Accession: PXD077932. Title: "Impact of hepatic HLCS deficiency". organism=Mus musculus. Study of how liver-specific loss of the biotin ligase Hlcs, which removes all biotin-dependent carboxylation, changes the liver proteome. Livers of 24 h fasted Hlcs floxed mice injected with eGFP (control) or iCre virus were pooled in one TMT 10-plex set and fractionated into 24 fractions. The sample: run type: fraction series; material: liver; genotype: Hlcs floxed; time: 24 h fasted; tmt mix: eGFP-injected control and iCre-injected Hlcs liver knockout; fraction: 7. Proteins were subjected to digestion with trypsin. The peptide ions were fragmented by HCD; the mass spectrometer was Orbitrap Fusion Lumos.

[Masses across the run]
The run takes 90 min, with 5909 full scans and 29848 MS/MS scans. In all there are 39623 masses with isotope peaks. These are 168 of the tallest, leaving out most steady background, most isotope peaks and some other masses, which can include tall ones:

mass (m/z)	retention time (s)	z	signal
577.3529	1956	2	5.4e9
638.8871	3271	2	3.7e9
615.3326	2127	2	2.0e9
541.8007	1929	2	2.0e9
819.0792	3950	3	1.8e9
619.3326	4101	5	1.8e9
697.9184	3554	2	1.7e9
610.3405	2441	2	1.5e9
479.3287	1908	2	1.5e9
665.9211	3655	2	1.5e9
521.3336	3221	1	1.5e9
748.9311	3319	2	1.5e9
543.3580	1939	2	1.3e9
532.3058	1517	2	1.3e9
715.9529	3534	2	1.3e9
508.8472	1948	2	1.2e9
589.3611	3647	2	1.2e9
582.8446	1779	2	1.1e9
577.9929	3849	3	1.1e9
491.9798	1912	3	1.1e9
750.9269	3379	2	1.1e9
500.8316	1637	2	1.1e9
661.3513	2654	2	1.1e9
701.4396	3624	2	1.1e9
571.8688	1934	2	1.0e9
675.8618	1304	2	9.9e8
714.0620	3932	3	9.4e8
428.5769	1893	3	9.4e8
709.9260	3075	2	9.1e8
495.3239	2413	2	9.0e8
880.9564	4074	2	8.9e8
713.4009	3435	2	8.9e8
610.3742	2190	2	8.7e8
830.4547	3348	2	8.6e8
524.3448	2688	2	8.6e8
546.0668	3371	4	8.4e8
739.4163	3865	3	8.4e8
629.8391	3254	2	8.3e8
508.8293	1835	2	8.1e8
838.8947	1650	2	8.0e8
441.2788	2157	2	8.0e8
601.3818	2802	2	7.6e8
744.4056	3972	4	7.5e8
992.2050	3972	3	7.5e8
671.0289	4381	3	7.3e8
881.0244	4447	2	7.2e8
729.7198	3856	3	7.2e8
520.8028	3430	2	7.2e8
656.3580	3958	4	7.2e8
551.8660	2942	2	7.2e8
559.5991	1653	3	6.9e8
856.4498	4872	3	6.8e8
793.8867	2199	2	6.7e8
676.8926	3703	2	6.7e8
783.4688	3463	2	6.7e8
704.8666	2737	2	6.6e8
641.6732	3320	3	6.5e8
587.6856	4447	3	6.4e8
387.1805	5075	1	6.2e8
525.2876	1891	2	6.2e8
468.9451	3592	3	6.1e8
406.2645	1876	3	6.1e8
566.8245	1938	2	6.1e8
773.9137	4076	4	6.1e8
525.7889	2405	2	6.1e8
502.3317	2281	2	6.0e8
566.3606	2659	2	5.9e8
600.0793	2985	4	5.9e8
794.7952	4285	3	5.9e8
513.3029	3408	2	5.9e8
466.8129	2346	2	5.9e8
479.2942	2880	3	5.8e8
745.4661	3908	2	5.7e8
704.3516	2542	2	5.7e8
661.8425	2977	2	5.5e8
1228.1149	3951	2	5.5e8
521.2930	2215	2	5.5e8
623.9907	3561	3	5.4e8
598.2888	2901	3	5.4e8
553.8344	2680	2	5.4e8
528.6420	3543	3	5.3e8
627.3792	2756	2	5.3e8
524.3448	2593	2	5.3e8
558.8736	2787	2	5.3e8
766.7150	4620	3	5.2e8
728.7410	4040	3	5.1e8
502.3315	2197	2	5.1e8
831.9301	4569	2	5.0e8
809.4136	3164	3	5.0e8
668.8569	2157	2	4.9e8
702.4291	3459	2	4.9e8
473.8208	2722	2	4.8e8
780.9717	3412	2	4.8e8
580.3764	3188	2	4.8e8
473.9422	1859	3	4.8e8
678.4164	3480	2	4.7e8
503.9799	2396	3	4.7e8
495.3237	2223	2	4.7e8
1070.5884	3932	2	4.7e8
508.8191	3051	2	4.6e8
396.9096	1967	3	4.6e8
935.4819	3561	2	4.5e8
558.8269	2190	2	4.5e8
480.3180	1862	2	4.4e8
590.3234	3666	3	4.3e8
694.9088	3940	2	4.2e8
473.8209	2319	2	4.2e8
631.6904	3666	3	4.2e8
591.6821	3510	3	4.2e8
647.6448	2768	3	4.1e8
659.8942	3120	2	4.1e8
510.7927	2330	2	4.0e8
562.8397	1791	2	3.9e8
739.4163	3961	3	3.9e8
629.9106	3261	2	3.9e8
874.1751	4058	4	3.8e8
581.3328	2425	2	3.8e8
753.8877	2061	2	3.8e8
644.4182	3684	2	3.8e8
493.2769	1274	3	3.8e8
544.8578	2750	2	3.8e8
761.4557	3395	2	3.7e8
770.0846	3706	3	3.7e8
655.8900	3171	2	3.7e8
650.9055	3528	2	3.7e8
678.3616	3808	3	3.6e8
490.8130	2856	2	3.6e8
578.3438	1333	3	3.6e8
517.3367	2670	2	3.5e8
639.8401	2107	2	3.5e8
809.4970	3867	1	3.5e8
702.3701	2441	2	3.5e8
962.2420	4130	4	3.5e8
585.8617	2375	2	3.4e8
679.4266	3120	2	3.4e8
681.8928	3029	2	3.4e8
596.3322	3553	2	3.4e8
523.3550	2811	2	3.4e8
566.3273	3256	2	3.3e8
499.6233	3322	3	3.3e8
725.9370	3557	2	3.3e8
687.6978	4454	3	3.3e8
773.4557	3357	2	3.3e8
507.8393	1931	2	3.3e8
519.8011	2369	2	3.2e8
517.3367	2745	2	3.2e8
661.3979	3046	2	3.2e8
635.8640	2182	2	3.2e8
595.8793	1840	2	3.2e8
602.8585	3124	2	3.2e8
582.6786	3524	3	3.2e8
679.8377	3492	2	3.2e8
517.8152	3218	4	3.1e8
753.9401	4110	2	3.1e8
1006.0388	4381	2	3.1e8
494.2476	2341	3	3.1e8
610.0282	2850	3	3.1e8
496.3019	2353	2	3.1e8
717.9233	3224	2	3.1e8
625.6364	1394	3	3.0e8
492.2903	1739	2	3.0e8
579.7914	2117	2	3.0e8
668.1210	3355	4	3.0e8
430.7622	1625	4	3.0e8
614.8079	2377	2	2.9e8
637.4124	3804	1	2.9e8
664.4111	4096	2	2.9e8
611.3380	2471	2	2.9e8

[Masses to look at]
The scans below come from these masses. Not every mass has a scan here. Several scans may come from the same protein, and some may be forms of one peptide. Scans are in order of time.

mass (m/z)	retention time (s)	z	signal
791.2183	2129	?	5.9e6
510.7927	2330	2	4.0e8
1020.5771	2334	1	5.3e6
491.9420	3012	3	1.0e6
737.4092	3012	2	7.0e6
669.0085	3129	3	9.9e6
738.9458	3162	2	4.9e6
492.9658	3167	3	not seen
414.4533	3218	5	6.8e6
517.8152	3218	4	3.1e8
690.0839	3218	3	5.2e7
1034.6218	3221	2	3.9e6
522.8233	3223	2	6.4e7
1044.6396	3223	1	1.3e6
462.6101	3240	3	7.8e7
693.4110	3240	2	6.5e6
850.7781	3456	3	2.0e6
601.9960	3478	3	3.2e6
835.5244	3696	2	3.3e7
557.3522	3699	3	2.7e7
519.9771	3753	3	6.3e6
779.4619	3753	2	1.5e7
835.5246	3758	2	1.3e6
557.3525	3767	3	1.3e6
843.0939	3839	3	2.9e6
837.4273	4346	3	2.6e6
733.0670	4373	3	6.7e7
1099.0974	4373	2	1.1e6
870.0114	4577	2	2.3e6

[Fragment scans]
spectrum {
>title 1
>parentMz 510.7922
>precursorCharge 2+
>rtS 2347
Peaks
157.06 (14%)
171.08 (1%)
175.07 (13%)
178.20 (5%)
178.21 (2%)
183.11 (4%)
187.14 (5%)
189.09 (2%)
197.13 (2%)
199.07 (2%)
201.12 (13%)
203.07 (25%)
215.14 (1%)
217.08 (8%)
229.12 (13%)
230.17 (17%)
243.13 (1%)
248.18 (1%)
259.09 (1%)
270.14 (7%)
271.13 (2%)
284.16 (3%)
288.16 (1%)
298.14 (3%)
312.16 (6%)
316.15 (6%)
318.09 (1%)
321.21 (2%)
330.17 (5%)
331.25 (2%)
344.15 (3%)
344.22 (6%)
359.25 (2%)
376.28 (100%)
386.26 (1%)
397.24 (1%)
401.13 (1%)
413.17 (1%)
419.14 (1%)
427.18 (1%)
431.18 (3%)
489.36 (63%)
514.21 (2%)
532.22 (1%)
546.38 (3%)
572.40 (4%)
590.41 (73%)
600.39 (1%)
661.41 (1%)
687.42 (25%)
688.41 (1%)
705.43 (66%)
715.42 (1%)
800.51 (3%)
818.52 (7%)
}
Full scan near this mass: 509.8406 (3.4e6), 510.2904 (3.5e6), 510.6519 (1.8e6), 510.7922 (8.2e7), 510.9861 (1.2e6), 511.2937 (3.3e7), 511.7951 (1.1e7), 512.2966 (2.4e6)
Call: SDLDTLK[TMT6plex]
Match confidence: 0.98
From: Triokinase/FMN cyclase (Tkfc, Q8VC30) (or a close relative)
Fragment ions: a2 (175.07); int TL-CO (187.14); int DT-CO (189.09); int TL-H2O (197.13); int DT-H2O (199.07); int DL-CO (201.12); b2 (203.07); int TL (215.14); int DT (217.08); int DL (229.12); cleaved tag (230.17); a3 (288.16); b3-H2O (298.14); int LDT-H2O (312.16); b3 (316.15); int LDT (330.17); int DLD (344.15); y4-H2O++ (344.22); y1-NH3 (359.25); y1 (376.28); b4-H2O (413.17); b4 (431.18); y2 (489.36); b5-H2O (514.21); b5 (532.22); y3-H2O (572.40); y3 (590.41); y4-H2O (687.42); y4-NH3 (688.41); y4 (705.43); y5-H2O (800.51); y5 (818.52)

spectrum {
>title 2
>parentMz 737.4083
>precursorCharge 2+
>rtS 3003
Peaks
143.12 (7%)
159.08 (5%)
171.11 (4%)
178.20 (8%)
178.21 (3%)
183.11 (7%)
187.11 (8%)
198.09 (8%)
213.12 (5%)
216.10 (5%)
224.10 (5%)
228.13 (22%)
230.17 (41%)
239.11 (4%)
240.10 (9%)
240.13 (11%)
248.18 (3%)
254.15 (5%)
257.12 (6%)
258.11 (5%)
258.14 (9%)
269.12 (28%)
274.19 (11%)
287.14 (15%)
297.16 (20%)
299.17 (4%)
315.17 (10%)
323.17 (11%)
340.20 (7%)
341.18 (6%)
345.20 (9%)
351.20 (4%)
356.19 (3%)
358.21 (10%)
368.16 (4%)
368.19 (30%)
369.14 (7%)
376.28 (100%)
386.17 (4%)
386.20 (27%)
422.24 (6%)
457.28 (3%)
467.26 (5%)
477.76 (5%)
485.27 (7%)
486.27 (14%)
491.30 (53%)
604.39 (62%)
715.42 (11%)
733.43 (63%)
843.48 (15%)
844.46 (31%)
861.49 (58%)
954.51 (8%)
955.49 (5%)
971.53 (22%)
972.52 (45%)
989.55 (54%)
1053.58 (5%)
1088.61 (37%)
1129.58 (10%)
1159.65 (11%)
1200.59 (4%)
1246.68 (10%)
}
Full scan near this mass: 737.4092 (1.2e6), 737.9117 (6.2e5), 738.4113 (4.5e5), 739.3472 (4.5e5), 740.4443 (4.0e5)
Call: GAVSAVQQELDK[TMT6plex]
Match confidence: 0.99
From: Methionine aminopeptidase 2 (Metap2, O08663)
Fragment ions: int AV-CO (143.12); int SA (159.08); int AV (171.11); int VS (187.11); b3 (228.13); cleaved tag (230.17); int QE-H2O (240.10); int AVS-H2O (240.13); int QQ (257.12); int QE (258.11); int AVS (258.14); b4-H2O (297.16); int AVQ (299.17); b4 (315.17); int VQQ (356.19); a5 (358.21); int QQE-H2O (368.16); b5-H2O (368.19); y1 (376.28); int QQE (386.17); b5 (386.20); a6 (457.28); b6-H2O (467.26); b6 (485.27); y6-H2O++ (486.27); y2 (491.30); y3 (604.39); y4-H2O (715.42); y4 (733.43); y5-H2O (843.48); y5-NH3 (844.46); y5 (861.49); y6-H2O (971.53); y6-NH3 (972.52); y6 (989.55); y7 (1088.61); y8 (1159.65); y9 (1246.68)

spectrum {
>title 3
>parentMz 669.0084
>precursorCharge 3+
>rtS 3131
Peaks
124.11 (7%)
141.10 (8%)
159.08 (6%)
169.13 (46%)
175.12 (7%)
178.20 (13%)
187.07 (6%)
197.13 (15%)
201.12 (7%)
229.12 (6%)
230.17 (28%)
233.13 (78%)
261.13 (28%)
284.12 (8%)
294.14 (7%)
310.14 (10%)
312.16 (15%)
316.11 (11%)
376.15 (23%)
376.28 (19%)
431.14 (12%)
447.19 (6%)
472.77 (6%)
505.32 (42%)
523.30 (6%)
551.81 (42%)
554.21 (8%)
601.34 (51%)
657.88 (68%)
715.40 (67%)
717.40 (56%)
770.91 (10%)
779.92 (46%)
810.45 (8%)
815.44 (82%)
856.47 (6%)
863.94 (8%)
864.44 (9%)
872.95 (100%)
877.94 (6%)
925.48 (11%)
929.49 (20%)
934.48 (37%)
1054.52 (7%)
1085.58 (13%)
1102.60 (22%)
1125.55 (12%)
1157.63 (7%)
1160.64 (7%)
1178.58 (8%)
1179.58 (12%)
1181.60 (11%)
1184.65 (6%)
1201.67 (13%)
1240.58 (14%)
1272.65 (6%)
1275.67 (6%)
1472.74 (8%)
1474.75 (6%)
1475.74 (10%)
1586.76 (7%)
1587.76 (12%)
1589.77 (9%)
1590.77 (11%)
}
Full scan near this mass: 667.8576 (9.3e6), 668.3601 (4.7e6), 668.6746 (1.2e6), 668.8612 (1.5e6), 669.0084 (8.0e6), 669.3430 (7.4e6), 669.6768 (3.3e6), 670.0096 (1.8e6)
Call: M[Oxidation]LDAEDIVGTARPDEK[TMT6plex]
Match confidence: 0.99
From: Alpha-actinin-1 (Actn1, Q7TPR4)
Fragment ions: int GT (159.08); int DA (187.07); b2-CH4SO (197.13); int LD-CO (201.12); int LD (229.12); cleaved tag (230.17); a2 (233.13); b2 (261.13); b3-CH4SO (312.16); int DAE (316.11); b3 (376.15); y1 (376.28); int DAED (431.14); b4 (447.19); y6++ (472.77); y2 (505.32); y7++ (523.30); y8++ (551.81); y9++ (601.34); y10++ (657.88); y11++ (715.40); y4 (717.40); y12-H2O++ (770.91); y12++ (779.92); y13++ (815.44); y5-NH3 (856.47); y14-H2O++ (863.94); y14-NH3++ (864.44); y14++ (872.95); y15++ (929.49); y8-NH3 (1085.58); y8 (1102.60); y9-NH3 (1184.65); y9 (1201.67)

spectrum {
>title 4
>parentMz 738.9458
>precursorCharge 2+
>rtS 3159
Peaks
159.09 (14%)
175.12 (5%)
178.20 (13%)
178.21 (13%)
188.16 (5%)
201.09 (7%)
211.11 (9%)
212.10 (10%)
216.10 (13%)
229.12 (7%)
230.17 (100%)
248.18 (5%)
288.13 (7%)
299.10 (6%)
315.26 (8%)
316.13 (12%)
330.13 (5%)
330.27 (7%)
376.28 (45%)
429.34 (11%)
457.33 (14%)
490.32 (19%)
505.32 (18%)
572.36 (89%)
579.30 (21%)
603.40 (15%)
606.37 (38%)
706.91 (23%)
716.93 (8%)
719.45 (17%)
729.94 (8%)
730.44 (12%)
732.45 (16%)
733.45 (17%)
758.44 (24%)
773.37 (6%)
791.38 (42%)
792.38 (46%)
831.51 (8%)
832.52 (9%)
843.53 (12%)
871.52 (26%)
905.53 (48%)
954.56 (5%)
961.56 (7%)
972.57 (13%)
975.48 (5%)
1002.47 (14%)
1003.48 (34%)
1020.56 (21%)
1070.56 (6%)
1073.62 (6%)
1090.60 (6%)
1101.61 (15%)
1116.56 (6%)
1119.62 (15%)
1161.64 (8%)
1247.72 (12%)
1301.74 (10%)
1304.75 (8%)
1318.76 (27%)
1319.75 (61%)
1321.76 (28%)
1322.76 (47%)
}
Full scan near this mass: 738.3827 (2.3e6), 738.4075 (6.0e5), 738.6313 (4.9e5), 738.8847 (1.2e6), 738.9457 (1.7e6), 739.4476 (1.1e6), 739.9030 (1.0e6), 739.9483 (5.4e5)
Call: K[TMT6plex]VDWLTEK[TMT6plex]
Match confidence: 0.50
Other possibilities: [TMT6plex]-KVDWLTEK[TMT6plex], 0.45
From: Eukaryotic initiation factor 4A-I (Eif4a1, P60843) (or a close relative)
Fragment ions, taking the likeliest candidate: imm. W (159.09); cleaved tag (230.17); a1 (330.27); y1 (376.28); a2 (429.34); b2 (457.33); y2 (505.32); b3 (572.36); y3 (606.37); y4 (719.45); parent-H2O++ (729.94); a4 (730.44); b4 (758.44); a5 (843.53); b5 (871.52); y5 (905.53); b6-H2O (954.56); b6 (972.57); y6 (1020.56); a7 (1073.62); b7 (1101.61); y7 (1119.62)

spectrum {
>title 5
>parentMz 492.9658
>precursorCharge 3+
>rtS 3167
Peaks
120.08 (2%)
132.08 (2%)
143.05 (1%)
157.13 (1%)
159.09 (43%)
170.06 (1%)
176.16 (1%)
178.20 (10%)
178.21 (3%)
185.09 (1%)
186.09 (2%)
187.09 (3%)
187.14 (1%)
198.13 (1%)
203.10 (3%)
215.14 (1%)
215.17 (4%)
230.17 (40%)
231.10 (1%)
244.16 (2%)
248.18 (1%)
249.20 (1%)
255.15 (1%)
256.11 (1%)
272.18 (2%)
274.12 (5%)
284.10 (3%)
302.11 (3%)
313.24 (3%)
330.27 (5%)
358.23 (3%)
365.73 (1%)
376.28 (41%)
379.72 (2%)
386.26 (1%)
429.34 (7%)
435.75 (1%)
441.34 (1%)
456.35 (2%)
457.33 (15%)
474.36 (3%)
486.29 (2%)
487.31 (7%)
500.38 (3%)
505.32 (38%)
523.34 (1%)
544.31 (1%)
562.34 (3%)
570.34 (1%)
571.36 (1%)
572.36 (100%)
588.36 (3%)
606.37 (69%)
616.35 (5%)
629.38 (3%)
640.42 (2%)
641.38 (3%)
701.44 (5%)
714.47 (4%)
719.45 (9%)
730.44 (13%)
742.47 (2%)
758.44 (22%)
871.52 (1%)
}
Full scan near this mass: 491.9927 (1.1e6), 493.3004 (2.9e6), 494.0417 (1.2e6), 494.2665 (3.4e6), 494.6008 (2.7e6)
Call: K[TMT6plex]VDWLTEK[TMT6plex]
Match confidence: 0.90
From: Eukaryotic initiation factor 4A-I (Eif4a1, P60843) (or a close relative)
Fragment ions: imm. W (159.09); int LT-CO (187.14); int TE-CO (203.10); int LT (215.14); cleaved tag (230.17); int TE (231.10); y2-H2O++ (244.16); int DW-CO (274.12); int DW (302.11); a1 (330.27); y1 (376.28); b4++ (379.72); a2 (429.34); b2 (457.33); y2-H2O (487.31); y2 (505.32); b3 (572.36); y3-H2O (588.36); y3 (606.37); y4-H2O (701.44); y4 (719.45); a4 (730.44); b4 (758.44); b5 (871.52)

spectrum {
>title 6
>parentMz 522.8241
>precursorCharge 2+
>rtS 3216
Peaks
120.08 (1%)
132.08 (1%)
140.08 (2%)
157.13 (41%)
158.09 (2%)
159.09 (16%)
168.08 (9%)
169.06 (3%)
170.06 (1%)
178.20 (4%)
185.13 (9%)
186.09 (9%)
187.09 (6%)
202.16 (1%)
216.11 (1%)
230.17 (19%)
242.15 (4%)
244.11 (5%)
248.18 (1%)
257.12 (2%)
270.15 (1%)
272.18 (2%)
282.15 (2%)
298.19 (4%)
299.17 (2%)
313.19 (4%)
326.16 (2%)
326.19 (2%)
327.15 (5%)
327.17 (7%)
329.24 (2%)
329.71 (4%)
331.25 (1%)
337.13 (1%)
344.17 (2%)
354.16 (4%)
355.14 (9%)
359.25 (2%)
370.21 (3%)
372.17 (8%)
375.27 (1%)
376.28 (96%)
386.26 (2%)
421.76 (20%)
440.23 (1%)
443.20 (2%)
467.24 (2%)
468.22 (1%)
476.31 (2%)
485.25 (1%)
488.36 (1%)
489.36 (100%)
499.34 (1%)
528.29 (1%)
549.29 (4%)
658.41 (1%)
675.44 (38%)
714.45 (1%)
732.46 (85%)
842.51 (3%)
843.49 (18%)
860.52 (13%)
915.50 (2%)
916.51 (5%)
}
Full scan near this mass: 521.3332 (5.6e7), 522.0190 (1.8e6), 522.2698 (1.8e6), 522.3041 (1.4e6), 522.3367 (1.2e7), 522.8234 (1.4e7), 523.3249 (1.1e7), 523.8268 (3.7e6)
Call: AIQGWLK[TMT6plex]
Match confidence: 0.98
From: Triokinase/FMN cyclase (Tkfc, Q8VC30)
Fragment ions: a2 (157.13); int QG-CO (158.09); imm. W (159.09); b2 (185.13); int QG (186.09); int GW-CO (216.11); cleaved tag (230.17); int IQ (242.15); int GW (244.11); int IQG (299.17); b3 (313.19); y1-NH3 (359.25); b4 (370.21); int QGW (372.17); y1 (376.28); int IQGW (485.25); y2 (489.36); y3-NH3 (658.41); y3 (675.44); y4-H2O (714.45); y4 (732.46); y5-NH3 (843.49); y5 (860.52)

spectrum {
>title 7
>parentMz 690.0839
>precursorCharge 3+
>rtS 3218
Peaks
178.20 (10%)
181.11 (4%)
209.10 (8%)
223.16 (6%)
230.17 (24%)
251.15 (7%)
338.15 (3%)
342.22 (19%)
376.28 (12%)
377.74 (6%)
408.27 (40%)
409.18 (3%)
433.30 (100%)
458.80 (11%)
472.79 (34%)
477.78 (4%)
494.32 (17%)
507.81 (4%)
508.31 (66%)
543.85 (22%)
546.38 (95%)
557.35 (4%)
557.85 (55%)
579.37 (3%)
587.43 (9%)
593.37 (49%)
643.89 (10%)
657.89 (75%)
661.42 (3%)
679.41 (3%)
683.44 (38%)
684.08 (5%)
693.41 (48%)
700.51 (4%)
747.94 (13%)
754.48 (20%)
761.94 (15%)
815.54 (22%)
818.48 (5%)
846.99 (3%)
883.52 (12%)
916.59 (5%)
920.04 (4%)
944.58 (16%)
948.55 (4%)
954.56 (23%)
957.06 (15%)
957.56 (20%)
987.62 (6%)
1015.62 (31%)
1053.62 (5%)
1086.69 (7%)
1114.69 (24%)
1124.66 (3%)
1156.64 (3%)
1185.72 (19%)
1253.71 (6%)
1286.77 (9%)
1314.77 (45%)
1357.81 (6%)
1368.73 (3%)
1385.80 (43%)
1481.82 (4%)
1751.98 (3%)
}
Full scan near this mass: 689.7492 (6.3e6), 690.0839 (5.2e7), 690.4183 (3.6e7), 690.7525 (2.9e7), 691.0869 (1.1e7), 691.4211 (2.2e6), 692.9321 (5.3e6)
Call: [TMT6plex]-K[TMT6plex]LDEAVAEAHLGK[TMT6plex]
Match confidence: 0.99
From: Adenosylhomocysteinase (Ahcy, P50247)
Fragment ions: int AH-CO (181.11); int AH (209.10); int HL-CO (223.16); cleaved tag (230.17); int HL (251.15); int EAH (338.15); y4++ (342.22); y1 (376.28); y5++ (377.74); b3++ (408.27); int AEAH (409.18); y2 (433.30); b4++ (472.79); y7++ (477.78); b5++ (508.31); y3 (546.38); b6++ (557.85); b1 (587.43); b7++ (593.37); b8++ (657.89); y4 (683.44); parent-H2O+++ (684.08); b9++ (693.41); b2 (700.51); y5 (754.48); b10++ (761.94); b3 (815.54); b11++ (818.48); b12++ (846.99); y6 (883.52); a4 (916.59); b4 (944.58); y7 (954.56); a5 (987.62); b5 (1015.62); y8 (1053.62); a6 (1086.69); b6 (1114.69); y9 (1124.66); b7 (1185.72); y10 (1253.71); a8 (1286.77); b8 (1314.77); a9 (1357.81); y11 (1368.73); b9 (1385.80); y12 (1481.82)

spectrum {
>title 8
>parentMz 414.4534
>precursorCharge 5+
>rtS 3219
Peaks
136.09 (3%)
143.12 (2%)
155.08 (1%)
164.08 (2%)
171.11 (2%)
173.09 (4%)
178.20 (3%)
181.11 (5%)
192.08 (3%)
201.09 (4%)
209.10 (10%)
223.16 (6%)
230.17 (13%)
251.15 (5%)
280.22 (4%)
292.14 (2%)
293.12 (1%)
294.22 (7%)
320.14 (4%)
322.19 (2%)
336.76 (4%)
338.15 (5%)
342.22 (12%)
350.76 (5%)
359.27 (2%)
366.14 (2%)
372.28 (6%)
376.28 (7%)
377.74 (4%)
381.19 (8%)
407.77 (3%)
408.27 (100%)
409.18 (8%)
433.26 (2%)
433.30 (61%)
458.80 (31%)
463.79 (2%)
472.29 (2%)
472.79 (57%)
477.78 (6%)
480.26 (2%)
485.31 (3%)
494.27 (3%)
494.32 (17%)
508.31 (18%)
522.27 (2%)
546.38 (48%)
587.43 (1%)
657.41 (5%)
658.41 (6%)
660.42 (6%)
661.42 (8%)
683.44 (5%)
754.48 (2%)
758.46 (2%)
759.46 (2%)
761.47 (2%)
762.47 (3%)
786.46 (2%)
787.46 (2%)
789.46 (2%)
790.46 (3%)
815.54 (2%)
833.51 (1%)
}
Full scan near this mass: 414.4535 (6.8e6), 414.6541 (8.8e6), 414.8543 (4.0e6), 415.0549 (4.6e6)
Same neutral mass as scan 7, in a different charge state and at about the same time. The peaks in common include scan 7's y1, y2, y3, y4, y4++, y5, y5++ and y7++.
Call: [TMT6plex]-K[TMT6plex]LDEAVAEAHLGK[TMT6plex]
Match confidence: 0.99
From: Adenosylhomocysteinase (Ahcy, P50247)
Fragment ions: int AV-CO (143.12); int AV (171.11); int EA-CO (173.09); int AH-CO (181.11); int EA (201.09); int AH (209.10); int HL-CO (223.16); cleaved tag (230.17); int HL (251.15); b1++ (294.22); int EAH-H2O (320.14); int AHL (322.19); int EAH (338.15); y4++ (342.22); b2++ (350.76); y1 (376.28); y5++ (377.74); b3++ (408.27); int AEAH (409.18); y6-H2O++ (433.26); y2 (433.30); b4-H2O++ (463.79); b4++ (472.79); y7++ (477.78); b5++ (508.31); y3 (546.38); b1 (587.43); y4 (683.44); y5 (754.48); b3 (815.54)

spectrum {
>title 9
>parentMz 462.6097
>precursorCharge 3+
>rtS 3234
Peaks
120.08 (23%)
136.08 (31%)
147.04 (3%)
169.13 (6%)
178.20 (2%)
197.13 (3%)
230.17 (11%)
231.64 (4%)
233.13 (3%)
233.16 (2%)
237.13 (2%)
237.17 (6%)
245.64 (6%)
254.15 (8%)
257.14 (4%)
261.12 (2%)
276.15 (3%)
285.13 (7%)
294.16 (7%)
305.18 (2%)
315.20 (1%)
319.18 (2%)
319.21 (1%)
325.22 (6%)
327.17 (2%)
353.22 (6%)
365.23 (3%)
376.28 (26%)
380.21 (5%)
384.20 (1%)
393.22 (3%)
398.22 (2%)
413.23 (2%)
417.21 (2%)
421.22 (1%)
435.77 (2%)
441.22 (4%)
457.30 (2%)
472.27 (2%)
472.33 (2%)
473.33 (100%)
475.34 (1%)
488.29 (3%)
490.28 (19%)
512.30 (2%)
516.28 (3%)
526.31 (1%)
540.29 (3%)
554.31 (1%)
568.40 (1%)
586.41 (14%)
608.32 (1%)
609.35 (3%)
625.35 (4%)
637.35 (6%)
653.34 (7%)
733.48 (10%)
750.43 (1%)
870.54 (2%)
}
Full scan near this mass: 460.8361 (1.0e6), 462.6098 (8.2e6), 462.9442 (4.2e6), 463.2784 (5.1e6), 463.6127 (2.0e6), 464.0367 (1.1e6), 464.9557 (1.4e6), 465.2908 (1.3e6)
Call: YPVGVHFLPK[TMT6plex]
Match confidence: 0.99
From: Adenosylhomocysteinase (Ahcy, P50247)
Fragment ions: imm. F (120.08); imm. Y (136.08); int PV-CO (169.13); int PV (197.13); cleaved tag (230.17); a2 (233.13); int VH (237.13); y2++ (237.17); int PVG (254.15); int HF-CO (257.14); b2 (261.12); int HF (285.13); int GVH (294.16); b6++ (327.17); int PVGV (353.22); y1 (376.28); int VHF (384.20); int VGVH (393.22); int HFL (398.22); b4 (417.21); y5++ (435.77); int GVHF (441.22); y2 (473.33); a5 (488.29); int PVGVH (490.28); b5 (516.28); y3-H2O (568.40); y3 (586.41); a6 (625.35); int PVGVHF (637.35); b6 (653.34); y4 (733.48); y5 (870.54)

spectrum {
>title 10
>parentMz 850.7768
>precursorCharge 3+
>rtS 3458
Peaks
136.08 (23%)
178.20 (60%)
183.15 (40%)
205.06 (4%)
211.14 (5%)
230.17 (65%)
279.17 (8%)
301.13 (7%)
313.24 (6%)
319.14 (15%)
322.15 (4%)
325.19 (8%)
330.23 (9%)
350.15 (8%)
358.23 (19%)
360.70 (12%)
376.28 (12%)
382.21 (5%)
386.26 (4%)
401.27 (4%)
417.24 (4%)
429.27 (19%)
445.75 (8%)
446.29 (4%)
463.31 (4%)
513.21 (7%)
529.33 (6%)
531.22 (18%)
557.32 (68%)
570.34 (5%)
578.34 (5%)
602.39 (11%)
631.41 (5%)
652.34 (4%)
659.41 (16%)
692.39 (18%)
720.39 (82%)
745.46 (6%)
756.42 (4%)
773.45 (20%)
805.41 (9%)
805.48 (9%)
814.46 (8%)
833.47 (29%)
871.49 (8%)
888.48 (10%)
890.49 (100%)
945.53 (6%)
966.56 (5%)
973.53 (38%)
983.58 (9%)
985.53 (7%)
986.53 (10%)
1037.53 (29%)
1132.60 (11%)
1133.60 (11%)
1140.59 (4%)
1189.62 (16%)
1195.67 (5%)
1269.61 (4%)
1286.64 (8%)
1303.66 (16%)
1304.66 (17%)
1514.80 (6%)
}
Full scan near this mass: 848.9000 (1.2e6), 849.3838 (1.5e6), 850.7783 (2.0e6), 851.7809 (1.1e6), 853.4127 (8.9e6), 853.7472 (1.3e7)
Call: [TMT6plex]-QAQYLGM[Oxidation]PINGPFK[TMT6plex]PDHY
Match confidence: 0.99
From: Adenosylhomocysteinase (Ahcy, P50247)
Fragment ions: imm. Y (136.08); int PI-CO (183.15); int GM[Oxidation] (205.06); int PI (211.14); cleaved tag (230.17); y2-H2O (301.13); y2 (319.14); int PIN (325.19); a1 (330.23); int PDH (350.15); b1 (358.23); int PING (382.21); a2 (401.27); b2 (429.27); y4-H2O (513.21); a3 (529.33); y4 (531.22); b3 (557.32); int K[TMT6plex]PD (570.34); int PFK[TMT6plex] (602.39); y9++ (652.34); int GPFK[TMT6plex] (659.41); a4 (692.39); b4 (720.39); a5 (805.48); int PFK[TMT6plex]PD (814.46); b5 (833.47); y5 (888.48); b6 (890.49); b7-CH4SO (973.53); b7 (1037.53); y7 (1132.60); y7 isotope (1133.60); y8 (1189.62); y9-NH3 (1286.64); y9 (1303.66); y9 isotope (1304.66)

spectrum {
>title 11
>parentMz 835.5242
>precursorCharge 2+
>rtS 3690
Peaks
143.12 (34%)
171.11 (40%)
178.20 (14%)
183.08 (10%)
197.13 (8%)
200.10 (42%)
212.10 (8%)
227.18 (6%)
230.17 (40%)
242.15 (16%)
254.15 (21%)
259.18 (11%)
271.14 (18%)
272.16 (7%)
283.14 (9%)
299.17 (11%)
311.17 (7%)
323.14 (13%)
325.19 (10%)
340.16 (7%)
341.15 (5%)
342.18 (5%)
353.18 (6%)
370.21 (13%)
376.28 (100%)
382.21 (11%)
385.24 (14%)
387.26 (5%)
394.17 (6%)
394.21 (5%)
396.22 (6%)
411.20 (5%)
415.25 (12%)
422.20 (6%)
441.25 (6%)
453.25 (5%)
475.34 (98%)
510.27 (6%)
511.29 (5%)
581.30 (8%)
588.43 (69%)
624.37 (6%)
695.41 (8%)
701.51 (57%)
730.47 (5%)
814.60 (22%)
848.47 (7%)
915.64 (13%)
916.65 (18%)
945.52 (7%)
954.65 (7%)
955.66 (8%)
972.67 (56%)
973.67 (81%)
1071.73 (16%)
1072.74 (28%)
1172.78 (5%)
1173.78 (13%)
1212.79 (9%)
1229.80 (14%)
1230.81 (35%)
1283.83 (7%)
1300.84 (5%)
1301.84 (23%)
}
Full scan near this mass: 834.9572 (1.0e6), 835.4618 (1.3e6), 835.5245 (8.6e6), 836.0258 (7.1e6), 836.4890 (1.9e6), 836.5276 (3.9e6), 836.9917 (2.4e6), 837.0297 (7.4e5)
Call: AVAQAGTVGTLLIVK[TMT6plex]
Match confidence: 0.99
From: Triokinase/FMN cyclase (Tkfc, Q8VC30)
Fragment ions: a2 (143.12); b2 (171.11); int AQ (200.10); int LL (227.18); cleaved tag (230.17); b3 (242.15); int GTL-H2O (254.15); int AQA (271.14); int GTL (272.16); int VAQ (299.17); b4-NH3 (353.18); b4 (370.21); y1 (376.28); int GTLL (385.24); b5 (441.25); y2 (475.34); b7-H2O (581.30); y3 (588.43); y4 (701.51); y5 (814.60); y6 (915.64); y7-H2O (954.65); y7-H2O isotope (955.66); y7 (972.67); y8 (1071.73); y9 (1172.78); y10 (1229.80); y11 (1300.84)

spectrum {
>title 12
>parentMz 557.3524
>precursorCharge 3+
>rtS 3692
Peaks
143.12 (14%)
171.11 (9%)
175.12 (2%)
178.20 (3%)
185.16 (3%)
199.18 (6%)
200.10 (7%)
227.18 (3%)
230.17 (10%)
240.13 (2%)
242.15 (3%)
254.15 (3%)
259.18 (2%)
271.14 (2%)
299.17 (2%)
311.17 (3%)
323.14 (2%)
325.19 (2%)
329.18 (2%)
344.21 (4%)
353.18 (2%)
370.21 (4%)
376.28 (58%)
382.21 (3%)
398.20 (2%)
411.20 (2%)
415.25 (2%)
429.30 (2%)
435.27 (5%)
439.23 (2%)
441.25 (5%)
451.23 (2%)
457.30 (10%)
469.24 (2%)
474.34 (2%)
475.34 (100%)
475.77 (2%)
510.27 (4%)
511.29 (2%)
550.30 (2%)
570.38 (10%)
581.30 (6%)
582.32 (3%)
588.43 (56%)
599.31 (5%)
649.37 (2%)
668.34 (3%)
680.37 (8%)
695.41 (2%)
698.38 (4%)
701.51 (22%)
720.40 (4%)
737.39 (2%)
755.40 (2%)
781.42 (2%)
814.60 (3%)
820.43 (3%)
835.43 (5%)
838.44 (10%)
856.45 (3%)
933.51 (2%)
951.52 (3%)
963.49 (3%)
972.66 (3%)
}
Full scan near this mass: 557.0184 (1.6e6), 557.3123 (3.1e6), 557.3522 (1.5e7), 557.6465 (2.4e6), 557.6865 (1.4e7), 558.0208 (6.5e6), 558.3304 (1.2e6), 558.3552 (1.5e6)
Same neutral mass as scan 11, at another charge and at about the same time. Shared peaks include that scan's b4, b5, y1, y2, y3, y4, y5 and y7.
Call: AVAQAGTVGTLLIVK[TMT6plex]
Match confidence: 0.99
From: Triokinase/FMN cyclase (Tkfc, Q8VC30)
Fragment ions: a2 (143.12); b2 (171.11); int LL-CO (199.18); int AQ (200.10); int LL (227.18); cleaved tag (230.17); b3 (242.15); int AQA (271.14); int VAQ (299.17); int AGTV (329.18); b4-NH3 (353.18); b4 (370.21); y1 (376.28); b5 (441.25); y2 (475.34); b7-H2O (581.30); y3 (588.43); b7 (599.31); b8-H2O (680.37); b8 (698.38); y4 (701.51); b9-H2O (737.39); b9 (755.40); y5 (814.60); b10-H2O (838.44); b10 (856.45); b11-H2O (951.52); y7 (972.66)

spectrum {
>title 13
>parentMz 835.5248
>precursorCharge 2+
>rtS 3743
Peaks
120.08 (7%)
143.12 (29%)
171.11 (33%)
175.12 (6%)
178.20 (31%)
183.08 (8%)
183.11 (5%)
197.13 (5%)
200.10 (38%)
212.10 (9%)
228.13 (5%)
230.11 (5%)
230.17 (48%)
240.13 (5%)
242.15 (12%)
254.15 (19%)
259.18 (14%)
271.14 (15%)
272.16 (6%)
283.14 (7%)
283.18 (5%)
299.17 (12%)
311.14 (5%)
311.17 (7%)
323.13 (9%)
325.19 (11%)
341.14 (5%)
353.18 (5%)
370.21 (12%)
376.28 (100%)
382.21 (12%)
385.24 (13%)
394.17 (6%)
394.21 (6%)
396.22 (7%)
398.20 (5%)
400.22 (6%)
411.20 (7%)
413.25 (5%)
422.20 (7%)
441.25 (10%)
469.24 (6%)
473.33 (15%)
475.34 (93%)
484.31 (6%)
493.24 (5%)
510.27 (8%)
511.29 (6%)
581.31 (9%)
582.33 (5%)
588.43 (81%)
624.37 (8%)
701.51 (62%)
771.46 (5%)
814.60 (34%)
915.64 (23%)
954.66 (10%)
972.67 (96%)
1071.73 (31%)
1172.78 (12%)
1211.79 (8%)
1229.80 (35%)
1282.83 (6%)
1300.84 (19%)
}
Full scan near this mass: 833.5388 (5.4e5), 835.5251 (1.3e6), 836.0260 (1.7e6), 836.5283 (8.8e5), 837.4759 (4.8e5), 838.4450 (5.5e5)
The same neutral mass as scan 12, at another charge. Recurring here: scan 12's b4, b5, y1, y2, y3, y4, y5 and y7.
Call: AVAQAGTVGTLLIVK[TMT6plex]
Match confidence: 0.99
From: Triokinase/FMN cyclase (Tkfc, Q8VC30)
Fragment ions: a2 (143.12); b2 (171.11); int AQ (200.10); int AGT-H2O (212.10); int AGT (230.11); cleaved tag (230.17); b3 (242.15); int GTL-H2O (254.15); int AQA (271.14); int GTL (272.16); int VAQ (299.17); b4-NH3 (353.18); b4 (370.21); y1 (376.28); int GTLL (385.24); a5 (413.25); b5 (441.25); y2 (475.34); b7-H2O (581.31); y3 (588.43); y4 (701.51); y5 (814.60); y6 (915.64); y7-H2O (954.66); y7 (972.67); y8 (1071.73); y9 (1172.78); y10-H2O (1211.79); y10 (1229.80); y11-H2O (1282.83); y11 (1300.84)

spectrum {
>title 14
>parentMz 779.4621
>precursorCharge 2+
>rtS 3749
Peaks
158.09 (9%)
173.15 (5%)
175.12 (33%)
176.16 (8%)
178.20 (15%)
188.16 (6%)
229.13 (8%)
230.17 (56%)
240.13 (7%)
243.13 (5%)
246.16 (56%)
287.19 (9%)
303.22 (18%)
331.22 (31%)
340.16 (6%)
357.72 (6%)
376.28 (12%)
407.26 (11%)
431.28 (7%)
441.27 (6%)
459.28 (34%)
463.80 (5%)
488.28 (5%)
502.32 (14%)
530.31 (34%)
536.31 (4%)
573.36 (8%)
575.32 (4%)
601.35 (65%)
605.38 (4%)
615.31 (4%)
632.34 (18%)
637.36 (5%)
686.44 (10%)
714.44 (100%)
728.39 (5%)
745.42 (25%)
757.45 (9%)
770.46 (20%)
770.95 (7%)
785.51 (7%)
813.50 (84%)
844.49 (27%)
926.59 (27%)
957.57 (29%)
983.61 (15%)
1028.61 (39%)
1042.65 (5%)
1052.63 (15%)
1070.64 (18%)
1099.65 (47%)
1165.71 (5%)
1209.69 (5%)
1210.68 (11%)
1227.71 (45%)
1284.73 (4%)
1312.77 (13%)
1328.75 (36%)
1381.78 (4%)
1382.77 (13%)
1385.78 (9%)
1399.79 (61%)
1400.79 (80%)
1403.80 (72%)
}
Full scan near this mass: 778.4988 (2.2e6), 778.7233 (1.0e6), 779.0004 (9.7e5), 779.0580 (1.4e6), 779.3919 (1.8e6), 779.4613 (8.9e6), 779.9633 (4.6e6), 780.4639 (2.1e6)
Call: [TMT6plex]-TQAALVLGSLEAR
Match confidence: 0.99
From: Formimidoyltransferase-cyclodeaminase (Ftcd, Q91XD4)
Fragment ions: y1-NH3 (158.09); y1 (175.12); y2-NH3 (229.13); cleaved tag (230.17); int LE (243.13); y2 (246.16); a1 (303.22); b1 (331.22); a2 (431.28); b2-H2O (441.27); b2 (459.28); y4 (488.28); a3 (502.32); b3 (530.31); a4 (573.36); y5 (575.32); b4 (601.35); y6-NH3 (615.31); y6 (632.34); a5 (686.44); b5 (714.44); y7-NH3 (728.39); y7 (745.42); parent-H2O++ (770.46); parent-NH3++ (770.95); a6 (785.51); b6 (813.50); y8 (844.49); b7 (926.59); y9 (957.57); b8 (983.61); y10 (1028.61); a9 (1042.65); b9-H2O (1052.63); b9 (1070.64); y11 (1099.65); b10-H2O (1165.71); y12-H2O (1209.69); y12-NH3 (1210.68); y12 (1227.71); b11 (1312.77)

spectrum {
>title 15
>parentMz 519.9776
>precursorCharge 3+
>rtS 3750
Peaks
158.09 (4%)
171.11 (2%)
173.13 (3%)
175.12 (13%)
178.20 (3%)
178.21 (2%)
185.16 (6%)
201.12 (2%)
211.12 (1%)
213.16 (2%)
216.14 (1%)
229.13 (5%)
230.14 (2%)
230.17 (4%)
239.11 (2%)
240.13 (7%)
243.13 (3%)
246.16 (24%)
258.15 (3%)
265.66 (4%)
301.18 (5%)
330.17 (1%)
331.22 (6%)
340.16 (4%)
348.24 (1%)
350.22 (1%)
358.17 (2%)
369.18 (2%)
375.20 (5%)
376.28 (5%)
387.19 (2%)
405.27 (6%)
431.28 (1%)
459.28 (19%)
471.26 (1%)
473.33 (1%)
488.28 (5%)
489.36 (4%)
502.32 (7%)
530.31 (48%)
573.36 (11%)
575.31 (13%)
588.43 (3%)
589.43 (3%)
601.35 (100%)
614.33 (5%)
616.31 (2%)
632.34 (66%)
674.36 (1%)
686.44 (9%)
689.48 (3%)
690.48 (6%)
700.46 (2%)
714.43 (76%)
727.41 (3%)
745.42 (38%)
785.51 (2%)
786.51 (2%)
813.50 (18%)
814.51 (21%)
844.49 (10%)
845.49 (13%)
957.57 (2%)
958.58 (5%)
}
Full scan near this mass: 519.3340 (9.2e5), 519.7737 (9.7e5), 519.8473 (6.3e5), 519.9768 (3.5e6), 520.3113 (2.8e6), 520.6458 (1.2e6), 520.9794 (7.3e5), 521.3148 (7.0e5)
The same neutral mass as scan 14, in a different charge state and at about the same time. Recurring here: scan 14's y1, y2, y4, y5, y6, y7, y8 and y9.
Call: [TMT6plex]-TQAALVLGSLEAR
Match confidence: 0.99
From: Formimidoyltransferase-cyclodeaminase (Ftcd, Q91XD4)
Fragment ions: y1-NH3 (158.09); int LG (171.11); int SL-CO (173.13); y1 (175.12); int LV-CO (185.16); int SL (201.12); int LV (213.16); y2-NH3 (229.13); cleaved tag (230.17); int LGS-H2O (240.13); int LE (243.13); y2 (246.16); int LGS (258.15); int SLE (330.17); b1 (331.22); y3-NH3 (358.17); y3 (375.20); int GSLE (387.19); a2 (431.28); b2 (459.28); y4-NH3 (471.26); y4 (488.28); a3 (502.32); b3 (530.31); a4 (573.36); y5 (575.31); b4 (601.35); y6-H2O (614.33); y6 (632.34); a5 (686.44); b5 (714.43); y7-H2O (727.41); y7 (745.42); a6 (785.51); a6 isotope (786.51); b6 (813.50); y8 (844.49); y9 (957.57)

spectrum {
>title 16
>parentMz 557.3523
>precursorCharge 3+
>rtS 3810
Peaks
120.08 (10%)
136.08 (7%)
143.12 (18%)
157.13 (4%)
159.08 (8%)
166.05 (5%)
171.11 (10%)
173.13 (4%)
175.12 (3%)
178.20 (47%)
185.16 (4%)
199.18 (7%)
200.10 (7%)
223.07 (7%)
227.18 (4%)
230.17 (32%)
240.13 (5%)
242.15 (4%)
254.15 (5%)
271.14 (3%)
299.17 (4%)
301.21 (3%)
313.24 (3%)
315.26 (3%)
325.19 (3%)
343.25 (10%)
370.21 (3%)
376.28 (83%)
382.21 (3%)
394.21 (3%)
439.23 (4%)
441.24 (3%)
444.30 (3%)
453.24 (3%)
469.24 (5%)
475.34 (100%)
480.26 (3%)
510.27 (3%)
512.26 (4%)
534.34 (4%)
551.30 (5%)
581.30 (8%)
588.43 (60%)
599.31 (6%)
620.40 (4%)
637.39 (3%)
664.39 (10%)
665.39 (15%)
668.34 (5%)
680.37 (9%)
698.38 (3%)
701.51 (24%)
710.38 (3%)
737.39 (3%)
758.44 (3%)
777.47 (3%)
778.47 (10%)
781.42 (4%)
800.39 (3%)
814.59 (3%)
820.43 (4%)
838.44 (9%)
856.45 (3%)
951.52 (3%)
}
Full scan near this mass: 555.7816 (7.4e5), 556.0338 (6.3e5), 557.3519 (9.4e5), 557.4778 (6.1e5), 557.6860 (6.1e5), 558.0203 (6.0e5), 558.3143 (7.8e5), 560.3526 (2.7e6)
Same neutral mass as scan 13, in a different charge state. Recurring here: that scan's b3, b4, b5, y1, y2, y3, y4 and y5.
Call: AVAQAGTVGTLLIVK[TMT6plex]
Match confidence: 0.99
From: Triokinase/FMN cyclase (Tkfc, Q8VC30)
Fragment ions: a2 (143.12); int GT (159.08); b2 (171.11); int LL-CO (199.18); int AQ (200.10); int LL (227.18); cleaved tag (230.17); b3 (242.15); int AQA (271.14); int VAQ (299.17); b4 (370.21); y1 (376.28); b5 (441.24); y2 (475.34); b7-H2O (581.30); y3 (588.43); b7 (599.31); b8-H2O (680.37); b8 (698.38); y4 (701.51); b9-H2O (737.39); y5 (814.59); b10-H2O (838.44); b10 (856.45); b11-H2O (951.52)

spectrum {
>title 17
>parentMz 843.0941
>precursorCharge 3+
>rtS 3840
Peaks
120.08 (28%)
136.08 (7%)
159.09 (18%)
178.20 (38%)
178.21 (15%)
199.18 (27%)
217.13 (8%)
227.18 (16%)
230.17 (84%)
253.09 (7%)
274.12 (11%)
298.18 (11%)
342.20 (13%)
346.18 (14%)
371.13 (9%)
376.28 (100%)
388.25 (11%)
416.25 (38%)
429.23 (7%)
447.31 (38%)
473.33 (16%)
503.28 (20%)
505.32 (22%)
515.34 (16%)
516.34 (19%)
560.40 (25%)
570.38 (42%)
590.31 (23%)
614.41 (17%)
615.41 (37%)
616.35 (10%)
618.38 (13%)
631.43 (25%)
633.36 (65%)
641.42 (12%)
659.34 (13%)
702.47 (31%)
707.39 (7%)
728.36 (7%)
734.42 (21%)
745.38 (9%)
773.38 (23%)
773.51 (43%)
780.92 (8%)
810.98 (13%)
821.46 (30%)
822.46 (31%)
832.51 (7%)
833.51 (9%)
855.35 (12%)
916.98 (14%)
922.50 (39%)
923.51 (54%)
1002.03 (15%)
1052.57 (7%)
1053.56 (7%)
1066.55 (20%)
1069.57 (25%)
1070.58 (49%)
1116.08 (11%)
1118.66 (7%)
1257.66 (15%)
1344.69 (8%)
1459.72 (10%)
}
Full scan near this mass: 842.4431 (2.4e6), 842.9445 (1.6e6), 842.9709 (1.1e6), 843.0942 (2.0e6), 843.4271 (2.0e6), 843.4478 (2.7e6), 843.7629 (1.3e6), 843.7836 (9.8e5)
Call: [TMT6plex]-WSSC[Trioxidation]NIFSTQDHAAAAIAK[TMT6plex]
Match confidence: 0.85
From: Adenosylhomocysteinase (Ahcy, P50247)
Fragment ions: imm. F (120.08); imm. W (159.09); cleaved tag (230.17); y1 (376.28); a1 (388.25); b1 (416.25); y2 (447.31); b2 (503.28); y3 (560.40); b3 (590.31); y4-NH3 (614.41); y4 (631.43); y5 (702.47); y6 (773.51); b5 (855.35)

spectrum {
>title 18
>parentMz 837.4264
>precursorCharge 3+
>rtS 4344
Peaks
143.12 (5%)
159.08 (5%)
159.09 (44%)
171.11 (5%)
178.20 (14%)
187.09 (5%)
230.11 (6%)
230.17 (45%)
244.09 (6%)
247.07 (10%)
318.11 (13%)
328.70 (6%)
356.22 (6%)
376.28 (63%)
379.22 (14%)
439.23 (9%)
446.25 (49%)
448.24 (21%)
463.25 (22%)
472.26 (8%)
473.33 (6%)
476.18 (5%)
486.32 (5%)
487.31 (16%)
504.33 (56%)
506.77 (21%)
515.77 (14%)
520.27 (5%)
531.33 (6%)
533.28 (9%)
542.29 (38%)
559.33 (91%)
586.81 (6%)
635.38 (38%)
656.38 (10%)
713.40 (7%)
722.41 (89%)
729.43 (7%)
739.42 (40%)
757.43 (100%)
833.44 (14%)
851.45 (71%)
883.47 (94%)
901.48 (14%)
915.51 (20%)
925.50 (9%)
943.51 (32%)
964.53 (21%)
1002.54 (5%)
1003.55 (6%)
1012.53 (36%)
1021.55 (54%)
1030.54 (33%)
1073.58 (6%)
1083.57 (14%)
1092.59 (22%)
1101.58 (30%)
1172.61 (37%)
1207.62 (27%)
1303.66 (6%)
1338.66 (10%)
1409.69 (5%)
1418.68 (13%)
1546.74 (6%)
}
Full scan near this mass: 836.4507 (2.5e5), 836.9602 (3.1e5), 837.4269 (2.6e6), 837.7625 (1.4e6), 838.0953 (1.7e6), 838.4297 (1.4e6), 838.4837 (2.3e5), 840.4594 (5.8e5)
Call: [TMT6plex]-TDLPTWSAAMDAGLESMQK[TMT6plex]
Match confidence: 0.99
From: Triokinase/FMN cyclase (Tkfc, Q8VC30)
Fragment ions: int GL-CO (143.12); int SA (159.08); imm. W (159.09); int GL (171.11); int SAA (230.11); cleaved tag (230.17); int DAG (244.09); int MD (247.07); int AMD (318.11); y1 (376.28); b2 (446.25); int ESMQ (476.18); y2-H2O (486.32); y2-NH3 (487.31); y2 (504.33); a3 (531.33); b3 (559.33); y3 (635.38); b4 (656.38); y4 (722.41); a5 (729.43); b5-H2O (739.42); b5 (757.43); y5-H2O (833.44); y5 (851.45); a6 (915.51); b6-H2O (925.50); b6 (943.51); y6 (964.53); a7 (1002.54); y7-H2O (1003.55); b7-H2O (1012.53); y7 (1021.55); b7 (1030.54); a8 (1073.58); b8-H2O (1083.57); y8 (1092.59); b8 (1101.58); b9 (1172.61); y9 (1207.62); b10 (1303.66); y10 (1338.66); y11 (1409.69); b11 (1418.68); b13 (1546.74)

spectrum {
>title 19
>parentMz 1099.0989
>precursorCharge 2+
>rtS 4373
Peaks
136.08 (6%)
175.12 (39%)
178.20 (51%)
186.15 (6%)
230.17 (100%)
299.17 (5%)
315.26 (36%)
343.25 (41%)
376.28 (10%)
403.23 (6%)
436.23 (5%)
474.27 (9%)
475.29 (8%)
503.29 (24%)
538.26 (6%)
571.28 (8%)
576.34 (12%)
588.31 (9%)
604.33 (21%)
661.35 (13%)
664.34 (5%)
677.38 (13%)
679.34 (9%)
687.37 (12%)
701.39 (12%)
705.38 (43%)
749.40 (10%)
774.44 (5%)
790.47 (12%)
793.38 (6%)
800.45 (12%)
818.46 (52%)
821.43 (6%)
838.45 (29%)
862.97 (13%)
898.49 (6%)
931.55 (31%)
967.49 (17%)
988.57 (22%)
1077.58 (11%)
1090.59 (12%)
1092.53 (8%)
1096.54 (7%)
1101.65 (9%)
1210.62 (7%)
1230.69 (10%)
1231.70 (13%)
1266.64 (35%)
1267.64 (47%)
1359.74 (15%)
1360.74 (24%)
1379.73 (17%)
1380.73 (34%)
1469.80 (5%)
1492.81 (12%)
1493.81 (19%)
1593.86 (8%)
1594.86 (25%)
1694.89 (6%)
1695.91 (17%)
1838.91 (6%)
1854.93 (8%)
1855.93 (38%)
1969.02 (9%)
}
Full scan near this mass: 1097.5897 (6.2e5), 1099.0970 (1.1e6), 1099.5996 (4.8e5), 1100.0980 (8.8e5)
Call: [TMT6plex]-IC[Carbamidomethyl]TTLIGLEEHLNALDR
Match confidence: 0.99
From: Triokinase/FMN cyclase (Tkfc, Q8VC30)
Fragment ions: y1 (175.12); cleaved tag (230.17); int LNA (299.17); a1 (315.26); b1 (343.25); y3 (403.23); int HLNA (436.23); y4 (474.27); a2 (475.29); b2 (503.29); y5-NH3 (571.28); a3 (576.34); y5 (588.31); b3 (604.33); a4 (677.38); b4-H2O (687.37); y6 (701.39); b4 (705.38); a5 (790.47); b5-H2O (800.45); b5 (818.46); y7-NH3 (821.43); y7 (838.45); b6 (931.55); y8 (967.49); b7 (988.57); parent-NH3++ (1090.59); y9 (1096.54); b8 (1101.65); b9 (1230.69); b9 isotope (1231.70); y11 (1266.64); y11 isotope (1267.64); b10 (1359.74); b10 isotope (1360.74); y12 (1379.73); y13 (1492.81); y13 isotope (1493.81); y14 (1593.86); y15 (1694.89); y16 (1854.93)

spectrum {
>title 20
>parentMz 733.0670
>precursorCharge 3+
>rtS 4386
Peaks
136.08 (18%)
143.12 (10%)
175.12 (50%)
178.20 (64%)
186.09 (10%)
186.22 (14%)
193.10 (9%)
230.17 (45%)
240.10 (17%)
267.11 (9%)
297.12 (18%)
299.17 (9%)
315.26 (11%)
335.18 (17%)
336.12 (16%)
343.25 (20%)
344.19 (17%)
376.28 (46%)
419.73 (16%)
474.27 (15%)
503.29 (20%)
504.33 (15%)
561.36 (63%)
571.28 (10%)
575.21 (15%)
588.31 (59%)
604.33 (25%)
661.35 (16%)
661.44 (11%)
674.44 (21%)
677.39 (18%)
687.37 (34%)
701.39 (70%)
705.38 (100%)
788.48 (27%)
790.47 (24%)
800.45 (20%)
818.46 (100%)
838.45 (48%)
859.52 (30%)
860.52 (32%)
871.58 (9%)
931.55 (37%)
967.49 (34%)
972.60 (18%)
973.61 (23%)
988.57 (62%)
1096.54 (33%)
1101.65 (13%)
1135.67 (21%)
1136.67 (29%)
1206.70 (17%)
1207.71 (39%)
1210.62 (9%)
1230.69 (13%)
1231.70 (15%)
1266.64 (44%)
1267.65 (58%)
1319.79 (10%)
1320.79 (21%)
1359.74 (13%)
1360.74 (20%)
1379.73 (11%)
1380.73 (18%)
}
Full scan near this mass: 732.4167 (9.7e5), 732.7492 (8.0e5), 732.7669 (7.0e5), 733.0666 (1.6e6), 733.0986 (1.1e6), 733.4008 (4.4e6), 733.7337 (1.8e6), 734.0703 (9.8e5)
The same neutral mass as scan 19, in a different charge state and at about the same time. The peaks in common include scan 19's y4, y5, y6, y7, y8, y9, y11 and y12.
Call: [TMT6plex]-IC[Carbamidomethyl]TTLIGLEEHLNALDR
Match confidence: 0.99
From: Triokinase/FMN cyclase (Tkfc, Q8VC30)
Fragment ions: y1 (175.12); int NA (186.09); cleaved tag (230.17); int EH (267.11); int LNA (299.17); a1 (315.26); b1 (343.25); y7++ (419.73); y4 (474.27); b2 (503.29); y5-NH3 (571.28); y5 (588.31); b3 (604.33); a4 (677.39); b4-H2O (687.37); y6 (701.39); b4 (705.38); a5 (790.47); b5-H2O (800.45); b5 (818.46); y7 (838.45); b6 (931.55); y8 (967.49); b7 (988.57); y9 (1096.54); b8 (1101.65); b9 (1230.69); b9 isotope (1231.70); y11 (1266.64); y11 isotope (1267.65); b10 (1359.74); b10 isotope (1360.74); y12 (1379.73); y12 isotope (1380.73)

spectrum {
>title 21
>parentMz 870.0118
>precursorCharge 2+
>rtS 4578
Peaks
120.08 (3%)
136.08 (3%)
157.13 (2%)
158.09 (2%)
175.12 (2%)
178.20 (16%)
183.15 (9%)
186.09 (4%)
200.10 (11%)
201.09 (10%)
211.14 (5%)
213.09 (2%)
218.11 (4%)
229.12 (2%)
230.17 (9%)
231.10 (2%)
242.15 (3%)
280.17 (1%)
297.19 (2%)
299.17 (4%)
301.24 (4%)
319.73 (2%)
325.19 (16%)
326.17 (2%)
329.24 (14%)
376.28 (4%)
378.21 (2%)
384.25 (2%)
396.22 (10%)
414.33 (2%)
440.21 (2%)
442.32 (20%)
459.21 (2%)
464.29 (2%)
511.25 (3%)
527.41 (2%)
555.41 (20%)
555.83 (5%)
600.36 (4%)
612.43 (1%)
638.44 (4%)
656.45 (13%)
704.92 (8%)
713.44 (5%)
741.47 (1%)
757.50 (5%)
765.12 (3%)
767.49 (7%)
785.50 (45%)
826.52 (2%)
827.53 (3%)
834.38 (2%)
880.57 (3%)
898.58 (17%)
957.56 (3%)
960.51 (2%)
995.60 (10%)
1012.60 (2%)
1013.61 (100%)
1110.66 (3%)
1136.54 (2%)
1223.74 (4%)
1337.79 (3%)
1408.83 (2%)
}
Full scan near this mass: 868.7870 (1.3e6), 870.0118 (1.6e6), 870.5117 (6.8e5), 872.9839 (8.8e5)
Call: [TMT6plex]-VIITEIDPINALQA
Match confidence: 0.99
From: Adenosylhomocysteinase (Ahcy, P50247)
Fragment ions: int NA-CO (158.09); int PI-CO (183.15); int NA (186.09); y2-H2O (200.10); y2-NH3 (201.09); int PI (211.14); int DP (213.09); y2 (218.11); int ID (229.12); cleaved tag (230.17); int TE (231.10); int LQ (242.15); int INA (299.17); a1 (301.24); int PIN (325.19); int IDP (326.17); b1 (329.24); int PINA (396.22); a2 (414.33); int DPIN (440.21); b2 (442.32); int TEID (459.21); a3 (527.41); b3 (555.41); b4-H2O (638.44); b4 (656.45); a5 (757.50); b5-H2O (767.49); b5 (785.50); b6-H2O (880.57); b6 (898.58); b7-H2O (995.60); b7 (1013.61); b8 (1110.66); b9 (1223.74); b10 (1337.79); b11 (1408.83)

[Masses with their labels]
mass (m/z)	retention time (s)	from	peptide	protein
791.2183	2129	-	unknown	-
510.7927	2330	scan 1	SDLDTLK[TMT6plex]	Tkfc (or a close relative)
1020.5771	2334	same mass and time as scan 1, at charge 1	SDLDTLK[TMT6plex]	Tkfc (or a close relative)
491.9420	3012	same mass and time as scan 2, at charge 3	GAVSAVQQELDK[TMT6plex]	Metap2
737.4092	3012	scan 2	GAVSAVQQELDK[TMT6plex]	Metap2
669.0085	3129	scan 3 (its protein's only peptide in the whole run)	M[Oxidation]LDAEDIVGTARPDEK[TMT6plex]	Actn1 (rests on one peptide)
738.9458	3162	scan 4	K[TMT6plex]VDWLTEK[TMT6plex] (site uncertain)	Eif4a1 (or a close relative)
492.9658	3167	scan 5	K[TMT6plex]VDWLTEK[TMT6plex]	Eif4a1 (or a close relative)
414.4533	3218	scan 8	[TMT6plex]-K[TMT6plex]LDEAVAEAHLGK[TMT6plex]	Ahcy
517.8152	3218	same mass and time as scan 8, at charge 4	[TMT6plex]-K[TMT6plex]LDEAVAEAHLGK[TMT6plex]	Ahcy
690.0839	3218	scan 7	[TMT6plex]-K[TMT6plex]LDEAVAEAHLGK[TMT6plex]	Ahcy
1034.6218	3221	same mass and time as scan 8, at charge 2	[TMT6plex]-K[TMT6plex]LDEAVAEAHLGK[TMT6plex]	Ahcy
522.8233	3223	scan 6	AIQGWLK[TMT6plex]	Tkfc
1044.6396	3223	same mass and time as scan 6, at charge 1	AIQGWLK[TMT6plex]	Tkfc
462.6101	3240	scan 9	YPVGVHFLPK[TMT6plex]	Ahcy
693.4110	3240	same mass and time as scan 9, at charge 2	YPVGVHFLPK[TMT6plex]	Ahcy
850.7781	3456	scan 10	[TMT6plex]-QAQYLGM[Oxidation]PINGPFK[TMT6plex]PDHY	Ahcy
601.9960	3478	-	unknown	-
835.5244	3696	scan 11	AVAQAGTVGTLLIVK[TMT6plex]	Tkfc
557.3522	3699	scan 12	AVAQAGTVGTLLIVK[TMT6plex]	Tkfc
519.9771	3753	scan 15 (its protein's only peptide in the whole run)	[TMT6plex]-TQAALVLGSLEAR	Ftcd (rests on one peptide)
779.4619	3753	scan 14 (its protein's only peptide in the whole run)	[TMT6plex]-TQAALVLGSLEAR	Ftcd (rests on one peptide)
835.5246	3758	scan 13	AVAQAGTVGTLLIVK[TMT6plex]	Tkfc
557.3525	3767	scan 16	AVAQAGTVGTLLIVK[TMT6plex]	Tkfc
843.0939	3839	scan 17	[TMT6plex]-WSSC[Trioxidation]NIFSTQDHAAAAIAK[TMT6plex]	Ahcy
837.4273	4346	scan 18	[TMT6plex]-TDLPTWSAAMDAGLESMQK[TMT6plex]	Tkfc
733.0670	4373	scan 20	[TMT6plex]-IC[Carbamidomethyl]TTLIGLEEHLNALDR	Tkfc
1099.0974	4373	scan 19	[TMT6plex]-IC[Carbamidomethyl]TTLIGLEEHLNALDR	Tkfc
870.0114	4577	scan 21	[TMT6plex]-VIITEIDPINALQA	Ahcy

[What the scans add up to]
- Scans 1, 6, 11, 12, 13, 16, 18, 19 and 20: 5 peptides of Triokinase/FMN cyclase (Tkfc, Q8VC30). These scans cover residues 40-46, 95-109, 381-397, 414-420 and 466-484 of its 578 residues. 1 of the peptides could also come from a close relative.
- Scans 7, 8, 9, 10, 17 and 21: 5 peptides of Adenosylhomocysteinase (Ahcy, P50247). These scans cover residues 76-94, 239-252, 379-401 and 413-430 of its 432 residues.